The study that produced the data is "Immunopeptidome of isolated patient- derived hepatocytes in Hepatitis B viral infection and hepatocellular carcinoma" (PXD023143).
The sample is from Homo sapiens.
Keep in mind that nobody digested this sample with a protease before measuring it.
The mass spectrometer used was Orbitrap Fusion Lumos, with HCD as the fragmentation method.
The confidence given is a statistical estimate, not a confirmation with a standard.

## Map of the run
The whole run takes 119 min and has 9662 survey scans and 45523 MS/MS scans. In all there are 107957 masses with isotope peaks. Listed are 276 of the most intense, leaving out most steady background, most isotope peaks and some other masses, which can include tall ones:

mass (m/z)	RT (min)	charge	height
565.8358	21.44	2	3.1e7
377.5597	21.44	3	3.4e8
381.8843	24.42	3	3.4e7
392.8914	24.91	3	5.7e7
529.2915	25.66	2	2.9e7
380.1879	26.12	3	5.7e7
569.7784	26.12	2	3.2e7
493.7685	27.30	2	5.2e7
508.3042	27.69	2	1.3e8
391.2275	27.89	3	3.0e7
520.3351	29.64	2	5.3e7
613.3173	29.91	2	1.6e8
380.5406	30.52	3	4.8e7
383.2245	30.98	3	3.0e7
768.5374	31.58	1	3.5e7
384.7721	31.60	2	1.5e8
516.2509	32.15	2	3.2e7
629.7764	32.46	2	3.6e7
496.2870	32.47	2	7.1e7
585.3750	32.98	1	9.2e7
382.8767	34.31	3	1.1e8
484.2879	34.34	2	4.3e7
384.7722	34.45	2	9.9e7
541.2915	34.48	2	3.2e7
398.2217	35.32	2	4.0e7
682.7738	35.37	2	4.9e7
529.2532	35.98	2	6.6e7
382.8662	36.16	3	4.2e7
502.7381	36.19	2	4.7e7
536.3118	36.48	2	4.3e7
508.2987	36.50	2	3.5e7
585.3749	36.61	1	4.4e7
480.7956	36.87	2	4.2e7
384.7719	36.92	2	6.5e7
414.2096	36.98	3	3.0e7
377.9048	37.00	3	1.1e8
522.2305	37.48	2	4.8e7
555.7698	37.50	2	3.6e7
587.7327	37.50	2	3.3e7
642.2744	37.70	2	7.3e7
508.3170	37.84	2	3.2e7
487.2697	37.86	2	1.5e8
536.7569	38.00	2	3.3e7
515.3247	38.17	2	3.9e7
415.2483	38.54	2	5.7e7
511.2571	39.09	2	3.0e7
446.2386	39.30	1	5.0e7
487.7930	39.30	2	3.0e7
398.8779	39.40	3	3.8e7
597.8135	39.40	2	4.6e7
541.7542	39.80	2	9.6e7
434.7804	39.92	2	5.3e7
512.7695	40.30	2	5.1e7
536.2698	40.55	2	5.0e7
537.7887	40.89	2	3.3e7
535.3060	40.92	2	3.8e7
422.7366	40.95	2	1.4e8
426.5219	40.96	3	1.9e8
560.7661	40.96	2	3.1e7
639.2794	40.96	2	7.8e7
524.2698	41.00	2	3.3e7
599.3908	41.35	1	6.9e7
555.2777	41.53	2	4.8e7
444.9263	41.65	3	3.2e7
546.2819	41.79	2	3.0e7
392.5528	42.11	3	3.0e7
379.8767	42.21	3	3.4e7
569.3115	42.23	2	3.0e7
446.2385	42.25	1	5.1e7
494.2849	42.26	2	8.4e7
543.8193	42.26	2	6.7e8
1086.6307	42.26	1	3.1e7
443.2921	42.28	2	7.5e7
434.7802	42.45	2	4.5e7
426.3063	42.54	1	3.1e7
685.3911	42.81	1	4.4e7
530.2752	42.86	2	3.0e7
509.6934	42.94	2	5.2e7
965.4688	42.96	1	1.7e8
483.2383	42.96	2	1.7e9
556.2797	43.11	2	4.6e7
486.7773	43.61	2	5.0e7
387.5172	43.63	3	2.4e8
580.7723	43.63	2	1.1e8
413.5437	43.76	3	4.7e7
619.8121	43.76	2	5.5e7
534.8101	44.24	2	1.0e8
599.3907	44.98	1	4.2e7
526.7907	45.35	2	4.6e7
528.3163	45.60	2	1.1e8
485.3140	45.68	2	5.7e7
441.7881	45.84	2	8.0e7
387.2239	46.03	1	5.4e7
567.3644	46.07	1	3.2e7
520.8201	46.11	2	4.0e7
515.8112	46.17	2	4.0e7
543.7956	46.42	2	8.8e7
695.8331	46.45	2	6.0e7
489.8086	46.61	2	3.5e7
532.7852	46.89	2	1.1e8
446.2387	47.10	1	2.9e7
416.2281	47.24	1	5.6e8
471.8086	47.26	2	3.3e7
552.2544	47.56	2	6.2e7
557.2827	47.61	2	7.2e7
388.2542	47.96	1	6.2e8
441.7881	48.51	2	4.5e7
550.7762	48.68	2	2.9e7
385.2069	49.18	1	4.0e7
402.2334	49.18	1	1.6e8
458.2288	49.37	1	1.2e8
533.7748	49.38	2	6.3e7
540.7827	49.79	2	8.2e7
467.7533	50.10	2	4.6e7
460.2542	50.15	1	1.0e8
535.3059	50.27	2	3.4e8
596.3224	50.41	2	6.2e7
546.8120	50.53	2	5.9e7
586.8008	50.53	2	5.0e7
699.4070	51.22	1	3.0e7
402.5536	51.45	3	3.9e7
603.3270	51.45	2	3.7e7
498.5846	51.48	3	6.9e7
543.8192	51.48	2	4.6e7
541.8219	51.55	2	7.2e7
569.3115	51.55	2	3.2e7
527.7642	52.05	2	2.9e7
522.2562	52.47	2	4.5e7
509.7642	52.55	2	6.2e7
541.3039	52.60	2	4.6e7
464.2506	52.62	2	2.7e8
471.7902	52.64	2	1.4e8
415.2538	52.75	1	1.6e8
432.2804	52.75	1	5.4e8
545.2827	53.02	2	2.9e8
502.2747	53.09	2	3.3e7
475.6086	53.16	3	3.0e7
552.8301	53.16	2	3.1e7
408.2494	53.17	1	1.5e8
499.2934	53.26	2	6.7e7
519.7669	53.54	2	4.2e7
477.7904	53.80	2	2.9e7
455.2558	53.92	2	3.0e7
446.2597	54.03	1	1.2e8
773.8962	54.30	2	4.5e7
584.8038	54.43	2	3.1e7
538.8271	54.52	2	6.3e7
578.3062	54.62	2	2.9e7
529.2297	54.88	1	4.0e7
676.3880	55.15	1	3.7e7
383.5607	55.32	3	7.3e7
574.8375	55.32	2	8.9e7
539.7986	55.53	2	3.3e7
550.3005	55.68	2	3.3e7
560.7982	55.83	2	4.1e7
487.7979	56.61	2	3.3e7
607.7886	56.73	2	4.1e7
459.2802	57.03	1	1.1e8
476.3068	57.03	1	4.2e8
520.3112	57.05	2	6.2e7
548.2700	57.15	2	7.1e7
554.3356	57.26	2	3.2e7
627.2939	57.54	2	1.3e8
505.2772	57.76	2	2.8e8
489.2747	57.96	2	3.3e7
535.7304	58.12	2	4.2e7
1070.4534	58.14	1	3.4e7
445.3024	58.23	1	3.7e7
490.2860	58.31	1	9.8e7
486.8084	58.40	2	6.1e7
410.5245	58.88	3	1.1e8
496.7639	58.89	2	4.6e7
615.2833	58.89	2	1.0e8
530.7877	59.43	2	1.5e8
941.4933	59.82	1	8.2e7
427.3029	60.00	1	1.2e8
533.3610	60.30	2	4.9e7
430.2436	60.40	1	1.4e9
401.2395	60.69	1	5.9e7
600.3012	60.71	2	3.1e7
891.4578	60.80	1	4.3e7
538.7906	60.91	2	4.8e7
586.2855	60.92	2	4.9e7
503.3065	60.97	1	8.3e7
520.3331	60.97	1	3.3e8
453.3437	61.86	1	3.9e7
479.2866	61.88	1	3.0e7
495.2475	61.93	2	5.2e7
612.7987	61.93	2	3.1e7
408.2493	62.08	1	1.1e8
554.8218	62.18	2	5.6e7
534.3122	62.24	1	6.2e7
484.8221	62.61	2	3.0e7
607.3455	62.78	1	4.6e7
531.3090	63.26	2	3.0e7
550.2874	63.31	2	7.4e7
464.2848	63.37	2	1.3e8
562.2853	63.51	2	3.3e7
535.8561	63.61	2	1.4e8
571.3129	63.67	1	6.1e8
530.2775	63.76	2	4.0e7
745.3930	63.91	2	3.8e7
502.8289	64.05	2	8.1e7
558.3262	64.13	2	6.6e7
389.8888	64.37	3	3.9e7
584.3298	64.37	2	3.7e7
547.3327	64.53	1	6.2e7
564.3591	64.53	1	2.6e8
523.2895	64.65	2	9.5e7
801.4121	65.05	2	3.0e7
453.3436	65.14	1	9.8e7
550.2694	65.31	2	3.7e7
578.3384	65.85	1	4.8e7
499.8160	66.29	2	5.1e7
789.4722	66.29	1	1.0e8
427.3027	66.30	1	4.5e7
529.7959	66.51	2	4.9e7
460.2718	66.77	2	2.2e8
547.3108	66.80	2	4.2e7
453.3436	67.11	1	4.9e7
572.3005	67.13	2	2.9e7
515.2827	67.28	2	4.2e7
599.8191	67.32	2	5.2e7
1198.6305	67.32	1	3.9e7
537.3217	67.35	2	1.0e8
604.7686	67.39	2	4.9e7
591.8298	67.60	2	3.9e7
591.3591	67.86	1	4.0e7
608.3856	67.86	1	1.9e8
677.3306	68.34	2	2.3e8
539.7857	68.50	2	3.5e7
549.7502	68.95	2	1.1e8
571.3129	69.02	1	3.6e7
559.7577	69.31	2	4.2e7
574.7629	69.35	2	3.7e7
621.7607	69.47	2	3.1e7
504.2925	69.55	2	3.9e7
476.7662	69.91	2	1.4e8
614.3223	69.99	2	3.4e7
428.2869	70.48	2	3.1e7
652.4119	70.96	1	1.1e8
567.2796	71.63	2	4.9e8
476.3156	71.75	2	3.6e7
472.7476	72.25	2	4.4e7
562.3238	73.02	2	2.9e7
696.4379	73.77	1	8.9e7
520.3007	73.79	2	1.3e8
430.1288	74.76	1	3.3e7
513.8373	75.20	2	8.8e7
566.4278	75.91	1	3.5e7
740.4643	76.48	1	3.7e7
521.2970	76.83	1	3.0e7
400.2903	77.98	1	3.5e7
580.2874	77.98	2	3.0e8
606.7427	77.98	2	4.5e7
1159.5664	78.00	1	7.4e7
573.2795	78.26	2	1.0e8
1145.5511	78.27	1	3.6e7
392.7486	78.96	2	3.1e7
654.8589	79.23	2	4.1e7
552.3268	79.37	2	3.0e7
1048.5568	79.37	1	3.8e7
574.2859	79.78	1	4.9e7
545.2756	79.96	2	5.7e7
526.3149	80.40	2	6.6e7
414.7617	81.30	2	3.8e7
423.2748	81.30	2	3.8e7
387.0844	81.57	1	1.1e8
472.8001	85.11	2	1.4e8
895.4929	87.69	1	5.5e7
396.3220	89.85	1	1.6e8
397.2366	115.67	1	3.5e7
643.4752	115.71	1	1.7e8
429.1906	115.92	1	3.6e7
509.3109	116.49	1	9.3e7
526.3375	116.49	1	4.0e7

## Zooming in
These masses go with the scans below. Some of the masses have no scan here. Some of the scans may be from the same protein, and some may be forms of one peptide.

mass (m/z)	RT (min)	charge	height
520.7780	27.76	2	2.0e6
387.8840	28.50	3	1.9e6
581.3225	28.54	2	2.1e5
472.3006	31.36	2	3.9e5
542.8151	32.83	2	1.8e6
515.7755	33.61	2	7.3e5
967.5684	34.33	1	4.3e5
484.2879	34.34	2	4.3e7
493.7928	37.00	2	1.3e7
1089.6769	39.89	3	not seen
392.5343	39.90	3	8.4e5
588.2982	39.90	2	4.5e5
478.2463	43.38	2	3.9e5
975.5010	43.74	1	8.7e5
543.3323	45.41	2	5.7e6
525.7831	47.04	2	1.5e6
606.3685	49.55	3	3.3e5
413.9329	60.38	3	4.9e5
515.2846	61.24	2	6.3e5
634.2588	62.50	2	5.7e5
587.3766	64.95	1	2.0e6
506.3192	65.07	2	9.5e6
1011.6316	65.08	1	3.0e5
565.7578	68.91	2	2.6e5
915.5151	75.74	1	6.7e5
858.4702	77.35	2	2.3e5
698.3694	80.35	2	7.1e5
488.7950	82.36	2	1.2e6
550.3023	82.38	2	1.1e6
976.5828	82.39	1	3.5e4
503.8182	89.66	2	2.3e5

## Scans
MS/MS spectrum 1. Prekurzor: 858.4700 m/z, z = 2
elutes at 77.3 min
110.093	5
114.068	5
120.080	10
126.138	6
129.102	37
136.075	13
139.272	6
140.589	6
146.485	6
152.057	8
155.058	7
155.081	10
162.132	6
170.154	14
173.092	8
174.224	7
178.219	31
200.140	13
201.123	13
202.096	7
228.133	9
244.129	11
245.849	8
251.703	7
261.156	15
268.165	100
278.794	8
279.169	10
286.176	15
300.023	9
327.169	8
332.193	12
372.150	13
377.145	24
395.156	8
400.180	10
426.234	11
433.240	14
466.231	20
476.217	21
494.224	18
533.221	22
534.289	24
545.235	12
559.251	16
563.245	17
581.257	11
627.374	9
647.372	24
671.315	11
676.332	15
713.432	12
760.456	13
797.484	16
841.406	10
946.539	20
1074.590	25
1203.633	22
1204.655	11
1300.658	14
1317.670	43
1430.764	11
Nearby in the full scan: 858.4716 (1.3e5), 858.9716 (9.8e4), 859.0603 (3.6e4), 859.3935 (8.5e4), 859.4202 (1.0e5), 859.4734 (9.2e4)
Rank 1: ATLINEQWLLTTAKN, 99%
From: Haptoglobin (HP, P00738) (or a close relative)
Matched peaks: 261.16 -> y2 | 332.19 -> y3 | 433.24 -> y4 | 534.29 -> y5 | 647.37 -> y6 | 760.46 -> y7 | 946.54 -> y8 | 1074.59 -> y9 | 1203.63 -> y10 | 1317.67 -> y11 | 1430.76 -> y12 | 173.09 -> b2 | 286.18 -> b3 | 244.13 -> y2-NH3 | 1300.66 -> y11-NH3 | 155.08 -> b2-H2O | 268.17 -> b3-H2O | 200.14 -> internal AK | 228.13 -> internal IN | 372.15 -> internal NEQ

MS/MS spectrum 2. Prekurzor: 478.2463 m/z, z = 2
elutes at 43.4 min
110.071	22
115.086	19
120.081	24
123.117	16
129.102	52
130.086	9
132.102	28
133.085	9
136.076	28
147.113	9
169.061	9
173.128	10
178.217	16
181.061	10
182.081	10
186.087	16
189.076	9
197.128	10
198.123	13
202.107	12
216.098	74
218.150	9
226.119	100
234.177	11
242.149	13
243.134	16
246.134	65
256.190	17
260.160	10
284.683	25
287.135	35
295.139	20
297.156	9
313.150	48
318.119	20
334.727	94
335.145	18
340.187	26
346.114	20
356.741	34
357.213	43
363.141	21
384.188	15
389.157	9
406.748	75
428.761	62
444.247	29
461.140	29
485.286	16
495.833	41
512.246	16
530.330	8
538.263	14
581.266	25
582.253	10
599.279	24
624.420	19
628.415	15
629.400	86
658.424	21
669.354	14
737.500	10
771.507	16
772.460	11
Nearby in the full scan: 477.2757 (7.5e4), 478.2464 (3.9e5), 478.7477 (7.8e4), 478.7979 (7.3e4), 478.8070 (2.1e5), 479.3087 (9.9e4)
Rank 1: SQAPQSPQI, 99%
From: Sickle tail protein homolog (KIAA1217, Q5T5P2)
Matched peaks: 132.10 -> y1 | 260.16 -> y2 | 357.21 -> y3 | 444.25 -> y4 | 669.35 -> y6 | 216.10 -> b2 | 287.14 -> b3 | 384.19 -> b4 | 512.25 -> b5 | 599.28 -> b6 | 242.15 -> y2-H2O | 243.13 -> y2-NH3 | 340.19 -> y3-NH3 | 581.27 -> b6-H2O | 582.25 -> b6-NH3 | 295.14 -> internal PQS-H2O | 297.16 -> internal QAP | 313.15 -> internal PQS | 538.26 -> internal PQSPQ

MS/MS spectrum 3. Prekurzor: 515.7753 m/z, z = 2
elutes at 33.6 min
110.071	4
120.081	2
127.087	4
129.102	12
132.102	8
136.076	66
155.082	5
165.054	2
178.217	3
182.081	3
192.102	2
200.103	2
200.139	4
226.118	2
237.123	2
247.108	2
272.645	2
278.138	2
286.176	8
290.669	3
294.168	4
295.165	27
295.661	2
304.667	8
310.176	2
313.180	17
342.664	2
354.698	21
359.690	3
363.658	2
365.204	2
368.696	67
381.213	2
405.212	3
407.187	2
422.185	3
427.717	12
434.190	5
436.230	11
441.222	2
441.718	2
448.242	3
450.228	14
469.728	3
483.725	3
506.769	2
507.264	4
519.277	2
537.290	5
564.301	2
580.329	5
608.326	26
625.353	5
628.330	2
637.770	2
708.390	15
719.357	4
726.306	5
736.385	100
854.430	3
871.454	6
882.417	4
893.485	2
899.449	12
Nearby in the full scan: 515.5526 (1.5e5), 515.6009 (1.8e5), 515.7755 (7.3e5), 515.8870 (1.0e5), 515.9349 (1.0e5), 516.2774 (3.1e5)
Rank 1: HRAATAQYL, 99%
From: Serine/threonine-protein kinase 11-interacting protein (STK11IP, Q8N1F8)
Matched peaks: 132.10 -> y1 | 295.17 -> y2 | 893.49 -> y8 | 294.17 -> b2 | 365.20 -> b3 | 537.29 -> b5 | 608.33 -> b6 | 304.67 -> b6++ | 736.39 -> b7 | 368.70 -> b7++ | 899.45 -> b8 | 450.23 -> b8++ | 405.21 -> y3-H2O | 519.28 -> b5-H2O | 295.66 -> b6-H2O++ | 719.36 -> b7-NH3 | 359.69 -> b7-H2O++ | 882.42 -> b8-NH3 | 441.22 -> b8-H2O++ | 441.72 -> b8-NH3++ | 580.33 -> a6 | 708.39 -> a7 | 871.45 -> a8 | 506.77 -> parent-H2O++ | 507.26 -> parent-NH3++ | 200.10 -> internal AQ | 110.07 -> imm(H) | 136.08 -> imm(Y)

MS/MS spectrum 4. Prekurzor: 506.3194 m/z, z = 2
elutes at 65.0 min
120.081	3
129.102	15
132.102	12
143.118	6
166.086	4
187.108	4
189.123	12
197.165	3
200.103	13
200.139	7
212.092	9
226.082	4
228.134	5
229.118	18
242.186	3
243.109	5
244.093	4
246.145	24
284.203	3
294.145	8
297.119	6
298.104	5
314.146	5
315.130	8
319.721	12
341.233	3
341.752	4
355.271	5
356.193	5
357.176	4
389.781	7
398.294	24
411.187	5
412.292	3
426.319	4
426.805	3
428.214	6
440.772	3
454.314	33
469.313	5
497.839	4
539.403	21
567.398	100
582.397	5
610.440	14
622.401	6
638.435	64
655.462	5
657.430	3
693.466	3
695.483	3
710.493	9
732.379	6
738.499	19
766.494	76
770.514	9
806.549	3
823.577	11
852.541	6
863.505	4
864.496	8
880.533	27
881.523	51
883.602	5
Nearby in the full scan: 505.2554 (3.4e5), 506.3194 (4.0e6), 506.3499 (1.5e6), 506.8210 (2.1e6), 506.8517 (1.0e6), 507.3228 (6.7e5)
Rank 1: RLALIAQNI, 99%
From: Phosphatidylcholine translocator ABCB4 (ABCB4, P21439)
Matched peaks: 132.10 -> y1 | 246.15 -> y2 | 341.23 -> b3 | 454.31 -> b4 | 567.40 -> b5 | 284.20 -> b5++ | 638.44 -> b6 | 319.72 -> b6++ | 766.49 -> b7 | 880.53 -> b8 | 440.77 -> b8++ | 228.13 -> y2-H2O | 229.12 -> y2-NH3 | 356.19 -> y3-H2O | 357.18 -> y3-NH3 | 428.21 -> y4-NH3 | 863.51 -> b8-NH3 | 426.32 -> a4 | 539.40 -> a5 | 610.44 -> a6 | 738.50 -> a7 | 852.54 -> a8 | 200.10 -> internal AQ | 243.11 -> internal QN | 314.15 -> internal AQN
Probable co-eluting peptide: KLLKNLIGI (2+, m/z 506.35): 189.12 -> y2 | 242.19 -> b2 | 355.27 -> b3 | 657.43 -> y6 | 710.49 -> b6 | 770.51 -> y7 | 823.58 -> b7 | 883.60 -> y8

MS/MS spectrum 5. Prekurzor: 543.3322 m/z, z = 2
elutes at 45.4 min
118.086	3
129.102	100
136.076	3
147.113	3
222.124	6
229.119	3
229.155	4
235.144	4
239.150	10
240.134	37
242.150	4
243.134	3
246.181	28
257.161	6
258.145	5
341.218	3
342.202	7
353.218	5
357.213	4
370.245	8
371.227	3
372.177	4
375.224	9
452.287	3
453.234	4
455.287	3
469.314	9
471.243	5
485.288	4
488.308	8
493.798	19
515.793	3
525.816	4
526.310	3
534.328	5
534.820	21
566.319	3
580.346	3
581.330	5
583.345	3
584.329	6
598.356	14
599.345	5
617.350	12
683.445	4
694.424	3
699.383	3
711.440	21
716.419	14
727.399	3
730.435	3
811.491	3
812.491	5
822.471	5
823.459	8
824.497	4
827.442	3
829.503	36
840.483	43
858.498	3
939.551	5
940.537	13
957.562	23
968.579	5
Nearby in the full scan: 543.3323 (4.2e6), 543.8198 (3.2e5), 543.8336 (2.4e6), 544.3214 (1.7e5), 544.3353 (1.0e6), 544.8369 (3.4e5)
Rank 1: KQLVEIEKV, 99%
From: Haptoglobin (HP, P00738) (or a close relative)
Matched peaks: 118.09 -> y1 | 246.18 -> y2 | 375.22 -> y3 | 488.31 -> y4 | 617.35 -> y5 | 716.42 -> y6 | 829.50 -> y7 | 957.56 -> y8 | 257.16 -> b2 | 370.25 -> b3 | 469.31 -> b4 | 598.36 -> b5 | 711.44 -> b6 | 840.48 -> b7 | 968.58 -> b8 | 229.16 -> y2-NH3 | 357.21 -> y3-H2O | 599.35 -> y5-H2O | 811.49 -> y7-H2O | 939.55 -> y8-H2O | 940.54 -> y8-NH3 | 239.15 -> b2-H2O | 240.13 -> b2-NH3 | 353.22 -> b3-NH3 | 452.29 -> b4-NH3 | 580.35 -> b5-H2O | 581.33 -> b5-NH3 | 822.47 -> b7-H2O | 823.46 -> b7-NH3 | 683.45 -> a6 | 812.49 -> a7 | 534.33 -> parent-H2O++ | 534.82 -> parent-NH3++ | 229.12 -> internal VE | 242.15 -> internal QL | 243.13 -> internal EI | 258.15 -> internal EK | 341.22 -> internal QLV | 342.20 -> internal LVE | 371.23 -> internal IEK | 372.18 -> internal EIE | 455.29 -> internal LVEI | 471.24 -> internal VEIE

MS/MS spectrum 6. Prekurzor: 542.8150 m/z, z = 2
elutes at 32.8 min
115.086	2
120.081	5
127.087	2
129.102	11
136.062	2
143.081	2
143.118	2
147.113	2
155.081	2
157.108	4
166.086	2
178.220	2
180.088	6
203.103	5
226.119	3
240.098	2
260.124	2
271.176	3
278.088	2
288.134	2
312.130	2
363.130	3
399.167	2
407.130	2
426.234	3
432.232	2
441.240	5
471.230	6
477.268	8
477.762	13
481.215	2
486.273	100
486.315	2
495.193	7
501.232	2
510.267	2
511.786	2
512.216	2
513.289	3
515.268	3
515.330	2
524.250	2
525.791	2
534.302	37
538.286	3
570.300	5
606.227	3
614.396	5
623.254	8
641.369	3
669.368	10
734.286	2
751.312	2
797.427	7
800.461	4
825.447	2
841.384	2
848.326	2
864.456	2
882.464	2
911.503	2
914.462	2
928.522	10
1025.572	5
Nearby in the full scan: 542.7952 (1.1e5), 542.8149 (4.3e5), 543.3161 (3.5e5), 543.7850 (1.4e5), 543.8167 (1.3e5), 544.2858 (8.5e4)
Rank 1: RQGEVVQRL, 99%
From: Negative elongation factor B (NELFB, Q8WX92)
Matched peaks: 515.33 -> y4 | 614.40 -> y5 | 800.46 -> y7 | 928.52 -> y8 | 471.23 -> b4 | 570.30 -> b5 | 669.37 -> b6 | 797.43 -> b7 | 477.27 -> b8++ | 271.18 -> y2-NH3 | 911.50 -> y8-NH3 | 641.37 -> a6 | 534.30 -> parent-NH3++

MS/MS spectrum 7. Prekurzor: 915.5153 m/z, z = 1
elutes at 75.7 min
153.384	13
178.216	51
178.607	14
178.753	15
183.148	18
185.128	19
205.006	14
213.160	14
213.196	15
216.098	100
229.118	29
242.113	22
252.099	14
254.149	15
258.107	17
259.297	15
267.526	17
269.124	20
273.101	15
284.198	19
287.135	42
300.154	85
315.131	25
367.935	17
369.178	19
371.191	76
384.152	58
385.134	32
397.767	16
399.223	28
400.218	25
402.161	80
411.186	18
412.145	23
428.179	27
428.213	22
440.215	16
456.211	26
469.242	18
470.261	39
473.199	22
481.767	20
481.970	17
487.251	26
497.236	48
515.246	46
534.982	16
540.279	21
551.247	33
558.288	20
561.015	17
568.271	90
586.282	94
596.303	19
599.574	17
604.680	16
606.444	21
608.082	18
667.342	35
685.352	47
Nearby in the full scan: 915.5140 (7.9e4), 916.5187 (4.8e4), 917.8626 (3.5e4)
Rank 1: SQADLAVLV, 99%
From: Eukaryotic peptide chain release factor GTP-binding subunit ERF3A (GSPT1, P15170) (or a close relative)
Matched peaks: 216.10 -> b2 | 287.14 -> b3 | 402.16 -> b4 | 515.25 -> b5 | 586.28 -> b6 | 685.35 -> b7 | 213.16 -> y2-H2O | 384.15 -> b4-H2O | 385.13 -> b4-NH3 | 497.24 -> b5-H2O | 568.27 -> b6-H2O | 667.34 -> b7-H2O | 487.25 -> a5 | 558.29 -> a6 | 284.20 -> internal LAV | 300.15 -> internal ADL | 315.13 -> internal QAD | 371.19 -> internal ADLA | 399.22 -> internal DLAV | 428.21 -> internal QADL

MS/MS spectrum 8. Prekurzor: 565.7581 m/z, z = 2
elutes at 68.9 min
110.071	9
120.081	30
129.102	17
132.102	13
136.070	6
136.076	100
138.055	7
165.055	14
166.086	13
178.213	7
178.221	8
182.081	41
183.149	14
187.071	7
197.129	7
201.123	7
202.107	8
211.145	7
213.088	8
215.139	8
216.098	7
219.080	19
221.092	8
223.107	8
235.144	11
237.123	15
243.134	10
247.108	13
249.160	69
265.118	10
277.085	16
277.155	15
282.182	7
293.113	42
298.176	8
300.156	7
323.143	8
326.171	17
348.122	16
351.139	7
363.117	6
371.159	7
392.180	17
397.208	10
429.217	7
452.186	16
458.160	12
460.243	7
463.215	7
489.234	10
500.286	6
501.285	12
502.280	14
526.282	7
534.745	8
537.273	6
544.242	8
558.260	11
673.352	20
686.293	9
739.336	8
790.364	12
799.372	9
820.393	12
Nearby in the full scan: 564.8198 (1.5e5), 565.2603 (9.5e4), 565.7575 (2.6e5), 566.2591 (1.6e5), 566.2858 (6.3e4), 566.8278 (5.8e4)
Rank 1: YIDPIAM[+15.9949]EY, 99%
From: Linker for activation of T-cells family member 2 (LAT2, Q9GZY6)
Matched peaks: 182.08 -> y1 | 458.16 -> y3 | 739.34 -> y6 | 277.16 -> b2 | 392.18 -> b3 | 489.23 -> b4 | 673.35 -> b6 | 820.39 -> b7 | 293.11 -> y2-H2O | 790.36 -> y7-CH4SO | 249.16 -> a2 | 282.18 -> internal PIA | 326.17 -> internal IDP | 348.12 -> internal AM[+15.9949]E | 397.21 -> internal DPIA | 429.22 -> internal PIAM[+15.9949] | 558.26 -> internal PIAM[+15.9949]E | 136.08 -> imm(Y)

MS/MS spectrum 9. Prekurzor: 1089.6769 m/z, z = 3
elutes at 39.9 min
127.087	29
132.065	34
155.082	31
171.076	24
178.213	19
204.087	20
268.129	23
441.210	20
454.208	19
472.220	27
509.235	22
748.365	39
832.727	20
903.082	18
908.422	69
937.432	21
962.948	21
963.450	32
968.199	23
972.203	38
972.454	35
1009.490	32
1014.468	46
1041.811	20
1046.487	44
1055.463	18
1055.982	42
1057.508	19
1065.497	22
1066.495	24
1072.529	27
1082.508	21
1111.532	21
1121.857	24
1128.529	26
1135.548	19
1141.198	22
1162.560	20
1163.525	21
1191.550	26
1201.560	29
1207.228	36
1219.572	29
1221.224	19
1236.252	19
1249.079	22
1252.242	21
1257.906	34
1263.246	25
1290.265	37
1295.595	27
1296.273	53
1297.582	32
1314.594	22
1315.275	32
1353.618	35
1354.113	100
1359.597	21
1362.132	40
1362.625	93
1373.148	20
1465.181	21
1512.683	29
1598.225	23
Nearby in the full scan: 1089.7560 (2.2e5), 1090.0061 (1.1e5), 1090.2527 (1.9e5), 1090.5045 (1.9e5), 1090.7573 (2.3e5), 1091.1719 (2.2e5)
Rank 1: unknown

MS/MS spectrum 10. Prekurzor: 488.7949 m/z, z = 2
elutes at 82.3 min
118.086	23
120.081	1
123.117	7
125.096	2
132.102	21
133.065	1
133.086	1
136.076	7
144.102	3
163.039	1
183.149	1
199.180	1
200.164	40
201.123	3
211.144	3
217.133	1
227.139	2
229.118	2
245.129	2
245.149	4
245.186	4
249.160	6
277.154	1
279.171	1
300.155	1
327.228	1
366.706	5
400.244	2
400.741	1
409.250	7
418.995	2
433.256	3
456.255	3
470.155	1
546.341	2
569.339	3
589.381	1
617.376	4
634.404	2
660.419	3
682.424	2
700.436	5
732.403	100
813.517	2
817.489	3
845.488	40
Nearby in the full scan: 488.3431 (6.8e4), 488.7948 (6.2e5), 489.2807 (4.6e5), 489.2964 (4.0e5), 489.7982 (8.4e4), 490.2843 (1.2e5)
Rank 1: YLRIADLI, 98%
From: Lysosomal-associated transmembrane protein 5 (LAPTM5, Q13571)
Matched peaks: 132.10 -> y1 | 245.19 -> y2 | 700.44 -> y6 | 813.52 -> y7 | 277.15 -> b2 | 433.26 -> b3 | 546.34 -> b4 | 617.38 -> b5 | 732.40 -> b6 | 366.71 -> b6++ | 845.49 -> b7 | 682.42 -> y6-H2O | 249.16 -> a2 | 589.38 -> a5 | 817.49 -> a7 | 201.12 -> internal DL-CO | 229.12 -> internal DL | 300.16 -> internal IAD | 456.26 -> internal RIAD | 136.08 -> imm(Y)

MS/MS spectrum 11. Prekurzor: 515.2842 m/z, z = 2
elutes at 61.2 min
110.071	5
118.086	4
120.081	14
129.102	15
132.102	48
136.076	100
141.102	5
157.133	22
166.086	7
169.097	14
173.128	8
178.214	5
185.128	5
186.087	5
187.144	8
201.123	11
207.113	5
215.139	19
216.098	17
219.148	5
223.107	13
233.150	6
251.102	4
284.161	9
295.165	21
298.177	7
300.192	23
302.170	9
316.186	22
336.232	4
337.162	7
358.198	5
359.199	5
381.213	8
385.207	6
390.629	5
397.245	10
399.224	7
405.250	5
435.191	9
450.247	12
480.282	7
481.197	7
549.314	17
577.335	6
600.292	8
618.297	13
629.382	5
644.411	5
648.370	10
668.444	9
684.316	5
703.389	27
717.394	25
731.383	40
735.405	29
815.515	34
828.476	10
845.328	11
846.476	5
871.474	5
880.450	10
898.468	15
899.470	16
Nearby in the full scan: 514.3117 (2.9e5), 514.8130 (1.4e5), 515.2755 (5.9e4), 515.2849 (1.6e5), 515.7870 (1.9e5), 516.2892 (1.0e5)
Rank 1: KYLTAASYL, 95%
From: Zinc finger and BTB domain-containing protein 6 (ZBTB6, Q15916)
Matched peaks: 132.10 -> y1 | 295.17 -> y2 | 405.25 -> b3 | 577.34 -> b5 | 648.37 -> b6 | 735.41 -> b7 | 898.47 -> b8 | 717.39 -> b7-H2O | 359.20 -> b7-H2O++ | 880.45 -> b8-H2O | 136.08 -> imm(Y) | 899.47 -> b8 M+1

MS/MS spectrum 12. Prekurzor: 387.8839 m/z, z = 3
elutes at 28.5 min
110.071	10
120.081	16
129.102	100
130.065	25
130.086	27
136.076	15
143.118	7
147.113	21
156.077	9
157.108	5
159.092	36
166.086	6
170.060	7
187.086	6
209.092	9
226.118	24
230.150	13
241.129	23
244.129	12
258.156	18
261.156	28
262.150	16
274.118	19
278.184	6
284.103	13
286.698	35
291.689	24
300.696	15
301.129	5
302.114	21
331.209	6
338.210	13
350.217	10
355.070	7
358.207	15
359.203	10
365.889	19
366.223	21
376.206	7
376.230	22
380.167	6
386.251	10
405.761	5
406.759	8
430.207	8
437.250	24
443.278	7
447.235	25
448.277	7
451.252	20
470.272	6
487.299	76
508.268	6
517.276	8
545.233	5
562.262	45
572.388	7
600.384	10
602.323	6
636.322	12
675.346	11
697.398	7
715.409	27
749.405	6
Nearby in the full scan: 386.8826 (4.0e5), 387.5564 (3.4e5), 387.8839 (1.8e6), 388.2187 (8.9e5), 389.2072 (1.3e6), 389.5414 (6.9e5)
Rank 1: TRTKIDWNK, 99%
From: F-actin-capping protein subunit alpha-2 (CAPZA2, P47755) (or a close relative)
Matched peaks: 147.11 -> y1 | 261.16 -> y2 | 447.24 -> y3 | 562.26 -> y4 | 675.35 -> y5 | 258.16 -> b2 | 359.20 -> b3 | 487.30 -> b4 | 600.38 -> b5 | 300.70 -> b5++ | 715.41 -> b6 | 358.21 -> b6++ | 451.25 -> b7++ | 508.27 -> b8++ | 129.10 -> y1-H2O | 130.09 -> y1-NH3 | 244.13 -> y2-NH3 | 430.21 -> y3-NH3 | 545.23 -> y4-NH3 | 241.13 -> b2-NH3 | 470.27 -> b4-NH3 | 291.69 -> b5-H2O++ | 697.40 -> b6-H2O | 331.21 -> a3 | 572.39 -> a5 | 230.15 -> internal TK | 274.12 -> internal DW-CO | 301.13 -> internal WN | 302.11 -> internal DW | 386.25 -> internal RTK | 159.09 -> imm(W)

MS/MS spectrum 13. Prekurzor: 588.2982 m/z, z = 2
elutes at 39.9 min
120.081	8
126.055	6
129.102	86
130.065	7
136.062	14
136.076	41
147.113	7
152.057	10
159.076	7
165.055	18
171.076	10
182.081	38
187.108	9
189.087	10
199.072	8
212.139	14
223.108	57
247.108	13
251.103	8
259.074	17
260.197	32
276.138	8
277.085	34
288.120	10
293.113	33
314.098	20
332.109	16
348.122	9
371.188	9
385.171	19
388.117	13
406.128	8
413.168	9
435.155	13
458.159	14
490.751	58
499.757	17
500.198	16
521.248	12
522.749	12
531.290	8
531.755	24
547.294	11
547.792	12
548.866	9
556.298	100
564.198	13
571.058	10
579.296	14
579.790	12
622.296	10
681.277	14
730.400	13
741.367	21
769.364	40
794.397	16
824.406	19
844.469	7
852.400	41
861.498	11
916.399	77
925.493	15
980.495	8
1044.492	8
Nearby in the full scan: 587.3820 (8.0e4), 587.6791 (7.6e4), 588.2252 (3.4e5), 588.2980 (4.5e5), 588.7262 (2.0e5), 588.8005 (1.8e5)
Rank 1: SYNRTFM[+15.9949]KL, 99%
From: Mannosyl-oligosaccharide 1,2-alpha-mannosidase IA (MAN1A1, P33908)
Matched peaks: 260.20 -> y2 | 925.49 -> y7 | 251.10 -> b2 | 521.25 -> b4 | 622.30 -> b5 | 769.36 -> b6 | 916.40 -> b7 | 1044.49 -> b8 | 522.75 -> b8++ | 861.50 -> y7-CH4SO | 348.12 -> b3-NH3 | 852.40 -> b7-CH4SO | 980.50 -> b8-CH4SO | 223.11 -> a2 | 741.37 -> a6 | 556.30 -> parent-CH4SO++ | 579.30 -> parent-H2O++ | 579.79 -> parent-NH3++ | 120.08 -> imm(F) | 136.08 -> imm(Y)

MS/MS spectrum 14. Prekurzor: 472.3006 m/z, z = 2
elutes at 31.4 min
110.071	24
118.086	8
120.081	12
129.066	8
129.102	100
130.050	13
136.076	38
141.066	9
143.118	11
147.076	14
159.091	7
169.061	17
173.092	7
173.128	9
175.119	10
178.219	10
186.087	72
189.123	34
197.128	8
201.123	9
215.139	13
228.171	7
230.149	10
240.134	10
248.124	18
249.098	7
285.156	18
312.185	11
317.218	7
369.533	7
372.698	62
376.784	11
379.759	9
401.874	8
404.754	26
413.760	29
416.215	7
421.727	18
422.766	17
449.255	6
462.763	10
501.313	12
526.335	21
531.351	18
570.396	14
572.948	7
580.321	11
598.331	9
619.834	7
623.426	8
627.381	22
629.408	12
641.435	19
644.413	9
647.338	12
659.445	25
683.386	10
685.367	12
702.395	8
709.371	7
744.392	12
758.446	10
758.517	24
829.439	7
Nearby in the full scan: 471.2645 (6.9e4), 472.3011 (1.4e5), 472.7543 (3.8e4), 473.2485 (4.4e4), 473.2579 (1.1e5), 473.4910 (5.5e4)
Rank 1: GQVKLTKAV, 99%
From: ETS-related transcription factor Elf-4 (ELF4, Q99607)
Matched peaks: 118.09 -> y1 | 189.12 -> y2 | 317.22 -> y3 | 531.35 -> y5 | 659.45 -> y6 | 758.52 -> y7 | 379.76 -> y7++ | 186.09 -> b2 | 285.16 -> b3 | 526.34 -> b5 | 627.38 -> b6 | 413.76 -> b8++ | 201.12 -> y4-NH3++ | 641.44 -> y6-H2O | 169.06 -> b2-NH3 | 404.75 -> b8-H2O++

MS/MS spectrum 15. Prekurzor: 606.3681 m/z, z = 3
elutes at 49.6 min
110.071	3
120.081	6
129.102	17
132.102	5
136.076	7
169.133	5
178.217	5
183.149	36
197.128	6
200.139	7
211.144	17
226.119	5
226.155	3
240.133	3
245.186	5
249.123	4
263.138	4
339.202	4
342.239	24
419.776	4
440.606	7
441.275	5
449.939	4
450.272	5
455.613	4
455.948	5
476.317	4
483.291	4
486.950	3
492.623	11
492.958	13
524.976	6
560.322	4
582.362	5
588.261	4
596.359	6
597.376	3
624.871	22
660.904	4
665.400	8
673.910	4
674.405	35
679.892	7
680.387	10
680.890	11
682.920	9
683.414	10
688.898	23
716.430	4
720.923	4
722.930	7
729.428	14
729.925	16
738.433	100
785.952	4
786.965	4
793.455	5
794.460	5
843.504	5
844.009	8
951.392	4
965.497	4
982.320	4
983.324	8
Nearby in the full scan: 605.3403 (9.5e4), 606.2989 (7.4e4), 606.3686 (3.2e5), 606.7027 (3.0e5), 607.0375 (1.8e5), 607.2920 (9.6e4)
Rank 1: VPEKKTPKSPVGVQPIL, 99%
From: Haptoglobin (HP, P00738)
Matched peaks: 132.10 -> y1 | 245.19 -> y2 | 342.24 -> y3 | 197.13 -> b2 | 582.36 -> b5 | 683.41 -> b6 | 596.36 -> b11++ | 624.87 -> b12++ | 674.41 -> b13++ | 738.43 -> b14++ | 786.97 -> b15++ | 843.50 -> b16++ | 673.91 -> y13-NH3++ | 665.40 -> b6-H2O | 729.43 -> b14-H2O++ | 729.93 -> b14-NH3++ | 169.13 -> a2 | 183.15 -> internal PI-CO | 211.14 -> internal PI | 226.12 -> internal QP | 226.16 -> internal PK | 339.20 -> internal QPI | 483.29 -> internal PEKK | 844.01 -> b16++ M+1

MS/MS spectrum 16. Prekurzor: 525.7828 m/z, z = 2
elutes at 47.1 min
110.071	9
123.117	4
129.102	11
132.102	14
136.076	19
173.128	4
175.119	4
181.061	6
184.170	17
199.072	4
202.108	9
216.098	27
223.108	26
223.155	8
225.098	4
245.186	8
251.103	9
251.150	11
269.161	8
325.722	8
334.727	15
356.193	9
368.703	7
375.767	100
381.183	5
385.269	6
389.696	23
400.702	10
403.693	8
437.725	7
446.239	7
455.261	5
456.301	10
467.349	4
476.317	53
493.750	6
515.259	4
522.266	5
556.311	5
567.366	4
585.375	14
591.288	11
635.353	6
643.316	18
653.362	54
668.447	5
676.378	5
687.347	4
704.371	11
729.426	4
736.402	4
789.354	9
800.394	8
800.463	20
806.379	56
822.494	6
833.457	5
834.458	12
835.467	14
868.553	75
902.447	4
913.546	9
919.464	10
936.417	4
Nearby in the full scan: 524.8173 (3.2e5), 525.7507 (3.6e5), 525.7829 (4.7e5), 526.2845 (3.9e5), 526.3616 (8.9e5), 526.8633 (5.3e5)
Rank 1: SQNGKQYII, 99%
From: ADP-sugar pyrophosphatase (NUDT5, Q9UKK9)
Matched peaks: 132.10 -> y1 | 245.19 -> y2 | 835.47 -> y7 | 216.10 -> b2 | 515.26 -> b5 | 643.32 -> b6 | 806.38 -> b7 | 403.69 -> b7++ | 919.46 -> b8 | 199.07 -> b2-NH3 | 789.35 -> b7-NH3 | 136.08 -> imm(Y)

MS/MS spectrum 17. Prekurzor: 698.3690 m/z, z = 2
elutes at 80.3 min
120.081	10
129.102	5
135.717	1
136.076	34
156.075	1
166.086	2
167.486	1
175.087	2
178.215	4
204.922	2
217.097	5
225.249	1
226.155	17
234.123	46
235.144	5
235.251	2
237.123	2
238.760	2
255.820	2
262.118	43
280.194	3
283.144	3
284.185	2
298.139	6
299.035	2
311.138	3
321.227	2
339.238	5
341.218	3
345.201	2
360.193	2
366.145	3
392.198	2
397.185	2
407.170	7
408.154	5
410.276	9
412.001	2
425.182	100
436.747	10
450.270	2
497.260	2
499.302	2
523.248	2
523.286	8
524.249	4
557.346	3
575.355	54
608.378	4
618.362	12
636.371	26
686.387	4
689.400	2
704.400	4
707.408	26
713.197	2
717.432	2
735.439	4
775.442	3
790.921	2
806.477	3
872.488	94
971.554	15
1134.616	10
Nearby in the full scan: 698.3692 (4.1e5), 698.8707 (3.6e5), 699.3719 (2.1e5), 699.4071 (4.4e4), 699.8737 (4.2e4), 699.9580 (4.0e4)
Rank 1: NFYVPAEPKLAF, 99%
From: Large ribosomal subunit protein uL30 (RPL7, P18124)
Matched peaks: 166.09 -> y1 | 237.12 -> y2 | 575.36 -> y5 | 704.40 -> y6 | 872.49 -> y8 | 436.75 -> y8++ | 971.55 -> y9 | 1134.62 -> y10 | 262.12 -> b2 | 425.18 -> b3 | 524.25 -> b4 | 686.39 -> y6-H2O | 407.17 -> b3-H2O | 408.15 -> b3-NH3 | 234.12 -> a2 | 397.19 -> a3 | 226.16 -> internal PK | 283.14 -> internal FY-CO | 298.14 -> internal PAE | 311.14 -> internal FY | 339.24 -> internal PKL | 360.19 -> internal YVP | 410.28 -> internal PKLA | 523.29 -> internal PAEPK | 636.37 -> internal PAEPKL | 120.08 -> imm(F) | 136.08 -> imm(Y)

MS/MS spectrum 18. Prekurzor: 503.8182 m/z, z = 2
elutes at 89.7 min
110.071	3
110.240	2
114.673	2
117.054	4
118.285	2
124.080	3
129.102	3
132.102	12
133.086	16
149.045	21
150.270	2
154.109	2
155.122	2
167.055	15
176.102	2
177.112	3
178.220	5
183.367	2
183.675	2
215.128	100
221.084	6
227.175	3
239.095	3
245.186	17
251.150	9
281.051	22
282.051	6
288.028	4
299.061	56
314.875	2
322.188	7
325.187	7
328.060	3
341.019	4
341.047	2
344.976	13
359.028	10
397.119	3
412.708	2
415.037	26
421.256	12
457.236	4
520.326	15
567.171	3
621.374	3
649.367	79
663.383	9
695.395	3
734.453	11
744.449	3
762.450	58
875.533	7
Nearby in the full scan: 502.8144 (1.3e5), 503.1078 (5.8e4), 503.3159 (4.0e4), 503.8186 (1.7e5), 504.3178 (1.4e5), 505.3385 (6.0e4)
Rank 1: HLAVVELLL, 99%
From: Ankyrin repeat and KH domain-containing protein 1 (ANKHD1, Q8IWZ3) (or a close relative)
Matched peaks: 132.10 -> y1 | 245.19 -> y2 | 251.15 -> b2 | 322.19 -> b3 | 421.26 -> b4 | 520.33 -> b5 | 649.37 -> b6 | 325.19 -> b6++ | 762.45 -> b7 | 875.53 -> b8 | 227.18 -> y2-H2O | 621.37 -> a6 | 734.45 -> a7 | 110.07 -> imm(H)

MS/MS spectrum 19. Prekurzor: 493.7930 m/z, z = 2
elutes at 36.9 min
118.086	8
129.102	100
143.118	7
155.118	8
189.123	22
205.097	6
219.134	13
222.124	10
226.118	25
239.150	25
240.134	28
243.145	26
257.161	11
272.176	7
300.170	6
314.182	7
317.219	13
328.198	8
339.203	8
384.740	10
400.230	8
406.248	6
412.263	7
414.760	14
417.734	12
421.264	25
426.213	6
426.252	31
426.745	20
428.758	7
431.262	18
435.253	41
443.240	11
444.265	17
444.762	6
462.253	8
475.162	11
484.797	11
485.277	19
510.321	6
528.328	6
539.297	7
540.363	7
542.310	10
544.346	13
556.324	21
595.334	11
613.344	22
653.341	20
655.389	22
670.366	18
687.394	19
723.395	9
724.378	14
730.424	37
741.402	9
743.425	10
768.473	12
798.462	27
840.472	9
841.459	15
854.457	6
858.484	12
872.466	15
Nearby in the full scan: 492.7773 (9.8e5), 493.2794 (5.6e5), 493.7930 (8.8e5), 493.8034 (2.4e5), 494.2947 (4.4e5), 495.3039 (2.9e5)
Rank 1: KQWINKAV, 99%
From: Haptoglobin (HP, P00738) (or a close relative)
Matched peaks: 118.09 -> y1 | 189.12 -> y2 | 317.22 -> y3 | 431.26 -> y4 | 544.35 -> y5 | 730.42 -> y6 | 858.48 -> y7 | 257.16 -> b2 | 443.24 -> b3 | 556.32 -> b4 | 670.37 -> b5 | 798.46 -> b6 | 435.25 -> b7++ | 841.46 -> y7-NH3 | 239.15 -> b2-H2O | 240.13 -> b2-NH3 | 426.21 -> b3-NH3 | 539.30 -> b4-NH3 | 653.34 -> b5-NH3 | 426.25 -> b7-H2O++ | 528.33 -> a4 | 485.28 -> parent-NH3++ | 243.15 -> internal NK | 272.18 -> internal WI-CO | 300.17 -> internal WI | 314.18 -> internal NKA | 542.31 -> internal WINK

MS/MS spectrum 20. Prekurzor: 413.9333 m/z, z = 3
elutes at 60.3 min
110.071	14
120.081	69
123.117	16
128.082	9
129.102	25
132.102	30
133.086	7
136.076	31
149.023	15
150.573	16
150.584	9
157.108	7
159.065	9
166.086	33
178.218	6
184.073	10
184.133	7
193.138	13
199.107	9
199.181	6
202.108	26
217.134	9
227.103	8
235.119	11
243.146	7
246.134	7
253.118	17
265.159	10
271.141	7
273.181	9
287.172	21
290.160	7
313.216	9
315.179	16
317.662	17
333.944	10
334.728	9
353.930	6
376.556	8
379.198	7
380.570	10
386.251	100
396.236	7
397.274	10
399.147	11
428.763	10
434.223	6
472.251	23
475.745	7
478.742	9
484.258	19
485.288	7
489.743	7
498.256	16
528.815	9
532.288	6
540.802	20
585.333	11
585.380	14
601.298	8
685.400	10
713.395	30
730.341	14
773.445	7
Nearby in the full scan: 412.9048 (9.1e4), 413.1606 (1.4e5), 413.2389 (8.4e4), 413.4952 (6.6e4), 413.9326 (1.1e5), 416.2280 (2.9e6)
Rank 1: no reliable match

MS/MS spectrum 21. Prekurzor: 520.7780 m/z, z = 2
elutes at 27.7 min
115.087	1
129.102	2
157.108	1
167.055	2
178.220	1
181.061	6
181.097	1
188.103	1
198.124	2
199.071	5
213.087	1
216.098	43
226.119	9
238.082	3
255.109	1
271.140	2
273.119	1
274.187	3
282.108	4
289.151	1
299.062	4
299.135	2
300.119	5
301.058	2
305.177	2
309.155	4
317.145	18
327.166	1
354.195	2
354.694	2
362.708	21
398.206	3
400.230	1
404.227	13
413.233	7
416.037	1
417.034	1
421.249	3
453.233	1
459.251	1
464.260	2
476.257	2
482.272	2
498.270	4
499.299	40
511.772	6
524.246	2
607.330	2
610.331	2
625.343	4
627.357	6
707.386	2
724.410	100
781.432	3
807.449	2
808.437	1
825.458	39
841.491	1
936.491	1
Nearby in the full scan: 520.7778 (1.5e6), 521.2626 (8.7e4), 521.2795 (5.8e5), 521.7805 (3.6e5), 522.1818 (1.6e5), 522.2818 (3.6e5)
Rank 1: SQTPQPQRV, 99%
From: Zinc finger and BTB domain-containing protein 9 (ZBTB9, Q96C00)
Matched peaks: 274.19 -> y2 | 499.30 -> y4 | 627.36 -> y5 | 724.41 -> y6 | 362.71 -> y6++ | 825.46 -> y7 | 413.23 -> y7++ | 216.10 -> b2 | 317.15 -> b3 | 482.27 -> y4-NH3 | 610.33 -> y5-NH3 | 707.39 -> y6-NH3 | 354.20 -> y6-NH3++ | 807.45 -> y7-H2O | 808.44 -> y7-NH3 | 404.23 -> y7-H2O++ | 936.49 -> y8-NH3 | 199.07 -> b2-NH3 | 299.14 -> b3-H2O | 300.12 -> b3-NH3 | 524.25 -> b5-H2O | 453.23 -> b8-H2O++ | 188.10 -> a2 | 289.15 -> a3 | 511.77 -> parent-H2O++ | 198.12 -> internal PQ-CO | 226.12 -> internal PQ | 309.16 -> internal QTP-H2O | 327.17 -> internal QTP | 607.33 -> internal PQPQR

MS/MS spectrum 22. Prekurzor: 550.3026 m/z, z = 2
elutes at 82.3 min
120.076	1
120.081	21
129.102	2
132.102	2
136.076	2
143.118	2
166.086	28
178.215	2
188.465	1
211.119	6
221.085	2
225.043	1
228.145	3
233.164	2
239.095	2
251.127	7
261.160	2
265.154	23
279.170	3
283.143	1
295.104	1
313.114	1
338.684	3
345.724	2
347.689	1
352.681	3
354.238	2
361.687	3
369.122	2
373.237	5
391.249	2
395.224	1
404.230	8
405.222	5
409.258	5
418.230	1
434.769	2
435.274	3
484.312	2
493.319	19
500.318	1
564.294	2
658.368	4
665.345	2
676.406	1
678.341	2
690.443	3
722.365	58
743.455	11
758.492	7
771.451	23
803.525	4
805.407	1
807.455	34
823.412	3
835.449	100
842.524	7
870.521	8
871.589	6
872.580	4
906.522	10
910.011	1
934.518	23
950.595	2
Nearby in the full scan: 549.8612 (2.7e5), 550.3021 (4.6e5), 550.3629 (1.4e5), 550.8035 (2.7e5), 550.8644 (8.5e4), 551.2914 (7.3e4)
Rank 1: M[+15.9949]RLFTGIVF, 99%
From: Serum amyloid A-4 protein (SAA4, P35542)
Matched peaks: 166.09 -> y1 | 265.15 -> y2 | 564.29 -> b4 | 665.35 -> b5 | 722.37 -> b6 | 361.69 -> b6++ | 835.45 -> b7 | 418.23 -> b7++ | 934.52 -> b8 | 658.37 -> b6-CH4SO | 352.68 -> b6-H2O++ | 771.45 -> b7-CH4SO | 870.52 -> b8-CH4SO | 807.46 -> a7 | 906.52 -> a8 | 233.16 -> internal LF-CO | 261.16 -> internal LF | 120.08 -> imm(F)

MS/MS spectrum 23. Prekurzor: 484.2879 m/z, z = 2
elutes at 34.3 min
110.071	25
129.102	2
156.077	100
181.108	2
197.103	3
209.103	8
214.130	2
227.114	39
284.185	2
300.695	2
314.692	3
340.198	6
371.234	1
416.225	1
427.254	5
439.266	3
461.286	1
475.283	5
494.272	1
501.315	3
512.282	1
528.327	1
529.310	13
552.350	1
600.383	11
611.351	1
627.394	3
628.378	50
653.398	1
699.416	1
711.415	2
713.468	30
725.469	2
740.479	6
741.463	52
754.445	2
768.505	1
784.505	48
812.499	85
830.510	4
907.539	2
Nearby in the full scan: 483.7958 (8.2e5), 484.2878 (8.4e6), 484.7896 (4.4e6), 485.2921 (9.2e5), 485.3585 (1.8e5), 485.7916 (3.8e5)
Rank 1: GRTTIVIAH, 99%
From: Phosphatidylcholine translocator ABCB4 (ABCB4, P21439) (or a close relative)
Matched peaks: 156.08 -> y1 | 227.11 -> y2 | 340.20 -> y3 | 439.27 -> y4 | 552.35 -> y5 | 653.40 -> y6 | 754.45 -> y7 | 214.13 -> b2 | 416.23 -> b4 | 529.31 -> b5 | 628.38 -> b6 | 314.69 -> b6++ | 741.46 -> b7 | 371.23 -> b7++ | 812.50 -> b8 | 209.10 -> y2-H2O | 197.10 -> b2-NH3 | 512.28 -> b5-NH3 | 611.35 -> b6-NH3 | 501.32 -> a5 | 600.38 -> a6 | 713.47 -> a7 | 784.51 -> a8 | 475.28 -> parent-H2O++ | 110.07 -> imm(H)

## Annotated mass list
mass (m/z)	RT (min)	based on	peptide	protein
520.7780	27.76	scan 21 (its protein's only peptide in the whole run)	SQTPQPQRV	ZBTB9 (rests on one peptide)
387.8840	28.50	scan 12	TRTKIDWNK	CAPZA2 (or a close relative)
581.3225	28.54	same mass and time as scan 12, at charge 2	TRTKIDWNK	CAPZA2 (or a close relative)
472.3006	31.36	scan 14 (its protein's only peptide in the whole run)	GQVKLTKAV	ELF4 (rests on one peptide)
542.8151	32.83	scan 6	RQGEVVQRL	NELFB
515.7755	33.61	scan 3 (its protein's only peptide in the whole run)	HRAATAQYL	STK11IP (rests on one peptide)
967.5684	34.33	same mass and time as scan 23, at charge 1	GRTTIVIAH	ABCB4 (or a close relative)
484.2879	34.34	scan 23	GRTTIVIAH	ABCB4 (or a close relative)
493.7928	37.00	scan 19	KQWINKAV	HP (or a close relative)
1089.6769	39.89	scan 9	unlabelled	-
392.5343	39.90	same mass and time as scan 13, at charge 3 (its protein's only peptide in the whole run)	SYNRTFM[+15.9949]KL	MAN1A1 (rests on one peptide)
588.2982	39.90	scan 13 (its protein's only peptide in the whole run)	SYNRTFM[+15.9949]KL	MAN1A1 (rests on one peptide)
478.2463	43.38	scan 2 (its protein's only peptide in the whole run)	SQAPQSPQI	KIAA1217 (rests on one peptide)
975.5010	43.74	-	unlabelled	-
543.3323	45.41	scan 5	KQLVEIEKV	HP (or a close relative)
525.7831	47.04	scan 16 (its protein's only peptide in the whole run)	SQNGKQYII	NUDT5 (rests on one peptide)
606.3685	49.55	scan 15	VPEKKTPKSPVGVQPIL	HP
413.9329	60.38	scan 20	unlabelled	-
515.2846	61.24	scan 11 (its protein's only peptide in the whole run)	KYLTAASYL	ZBTB6 (rests on one peptide)
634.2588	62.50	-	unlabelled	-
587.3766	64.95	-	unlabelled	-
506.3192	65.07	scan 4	RLALIAQNI	ABCB4
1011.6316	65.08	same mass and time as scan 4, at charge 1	RLALIAQNI	ABCB4
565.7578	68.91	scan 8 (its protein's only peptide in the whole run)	YIDPIAM[+15.9949]EY	LAT2 (rests on one peptide)
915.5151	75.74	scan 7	SQADLAVLV	GSPT1 (or a close relative)
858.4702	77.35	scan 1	ATLINEQWLLTTAKN	HP (or a close relative)
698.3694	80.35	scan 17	NFYVPAEPKLAF	RPL7
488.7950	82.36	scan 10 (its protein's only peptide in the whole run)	YLRIADLI	LAPTM5 (rests on one peptide)
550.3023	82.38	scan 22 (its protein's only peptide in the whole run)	M[+15.9949]RLFTGIVF	SAA4 (rests on one peptide)
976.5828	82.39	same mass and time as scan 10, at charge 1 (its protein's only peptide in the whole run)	YLRIADLI	LAPTM5 (rests on one peptide)
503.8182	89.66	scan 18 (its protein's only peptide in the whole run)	HLAVVELLL	ANKHD1 (or a close relative) (rests on one peptide)

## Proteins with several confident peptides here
- Scans 1, 5, 15 and 19: 4 peptides of Haptoglobin (HP, P00738). These scans cover residues 72-79, 189-203, 228-236 and 318-334 of its 406 residues. 3 of the peptides could also come from a close relative.
- Scans 4 and 23: 2 peptides of Phosphatidylcholine translocator ABCB4 (ABCB4, P21439). These scans cover residues 581-589 and 831-839 of its 1286 residues. 1 of the peptides could also come from a close relative.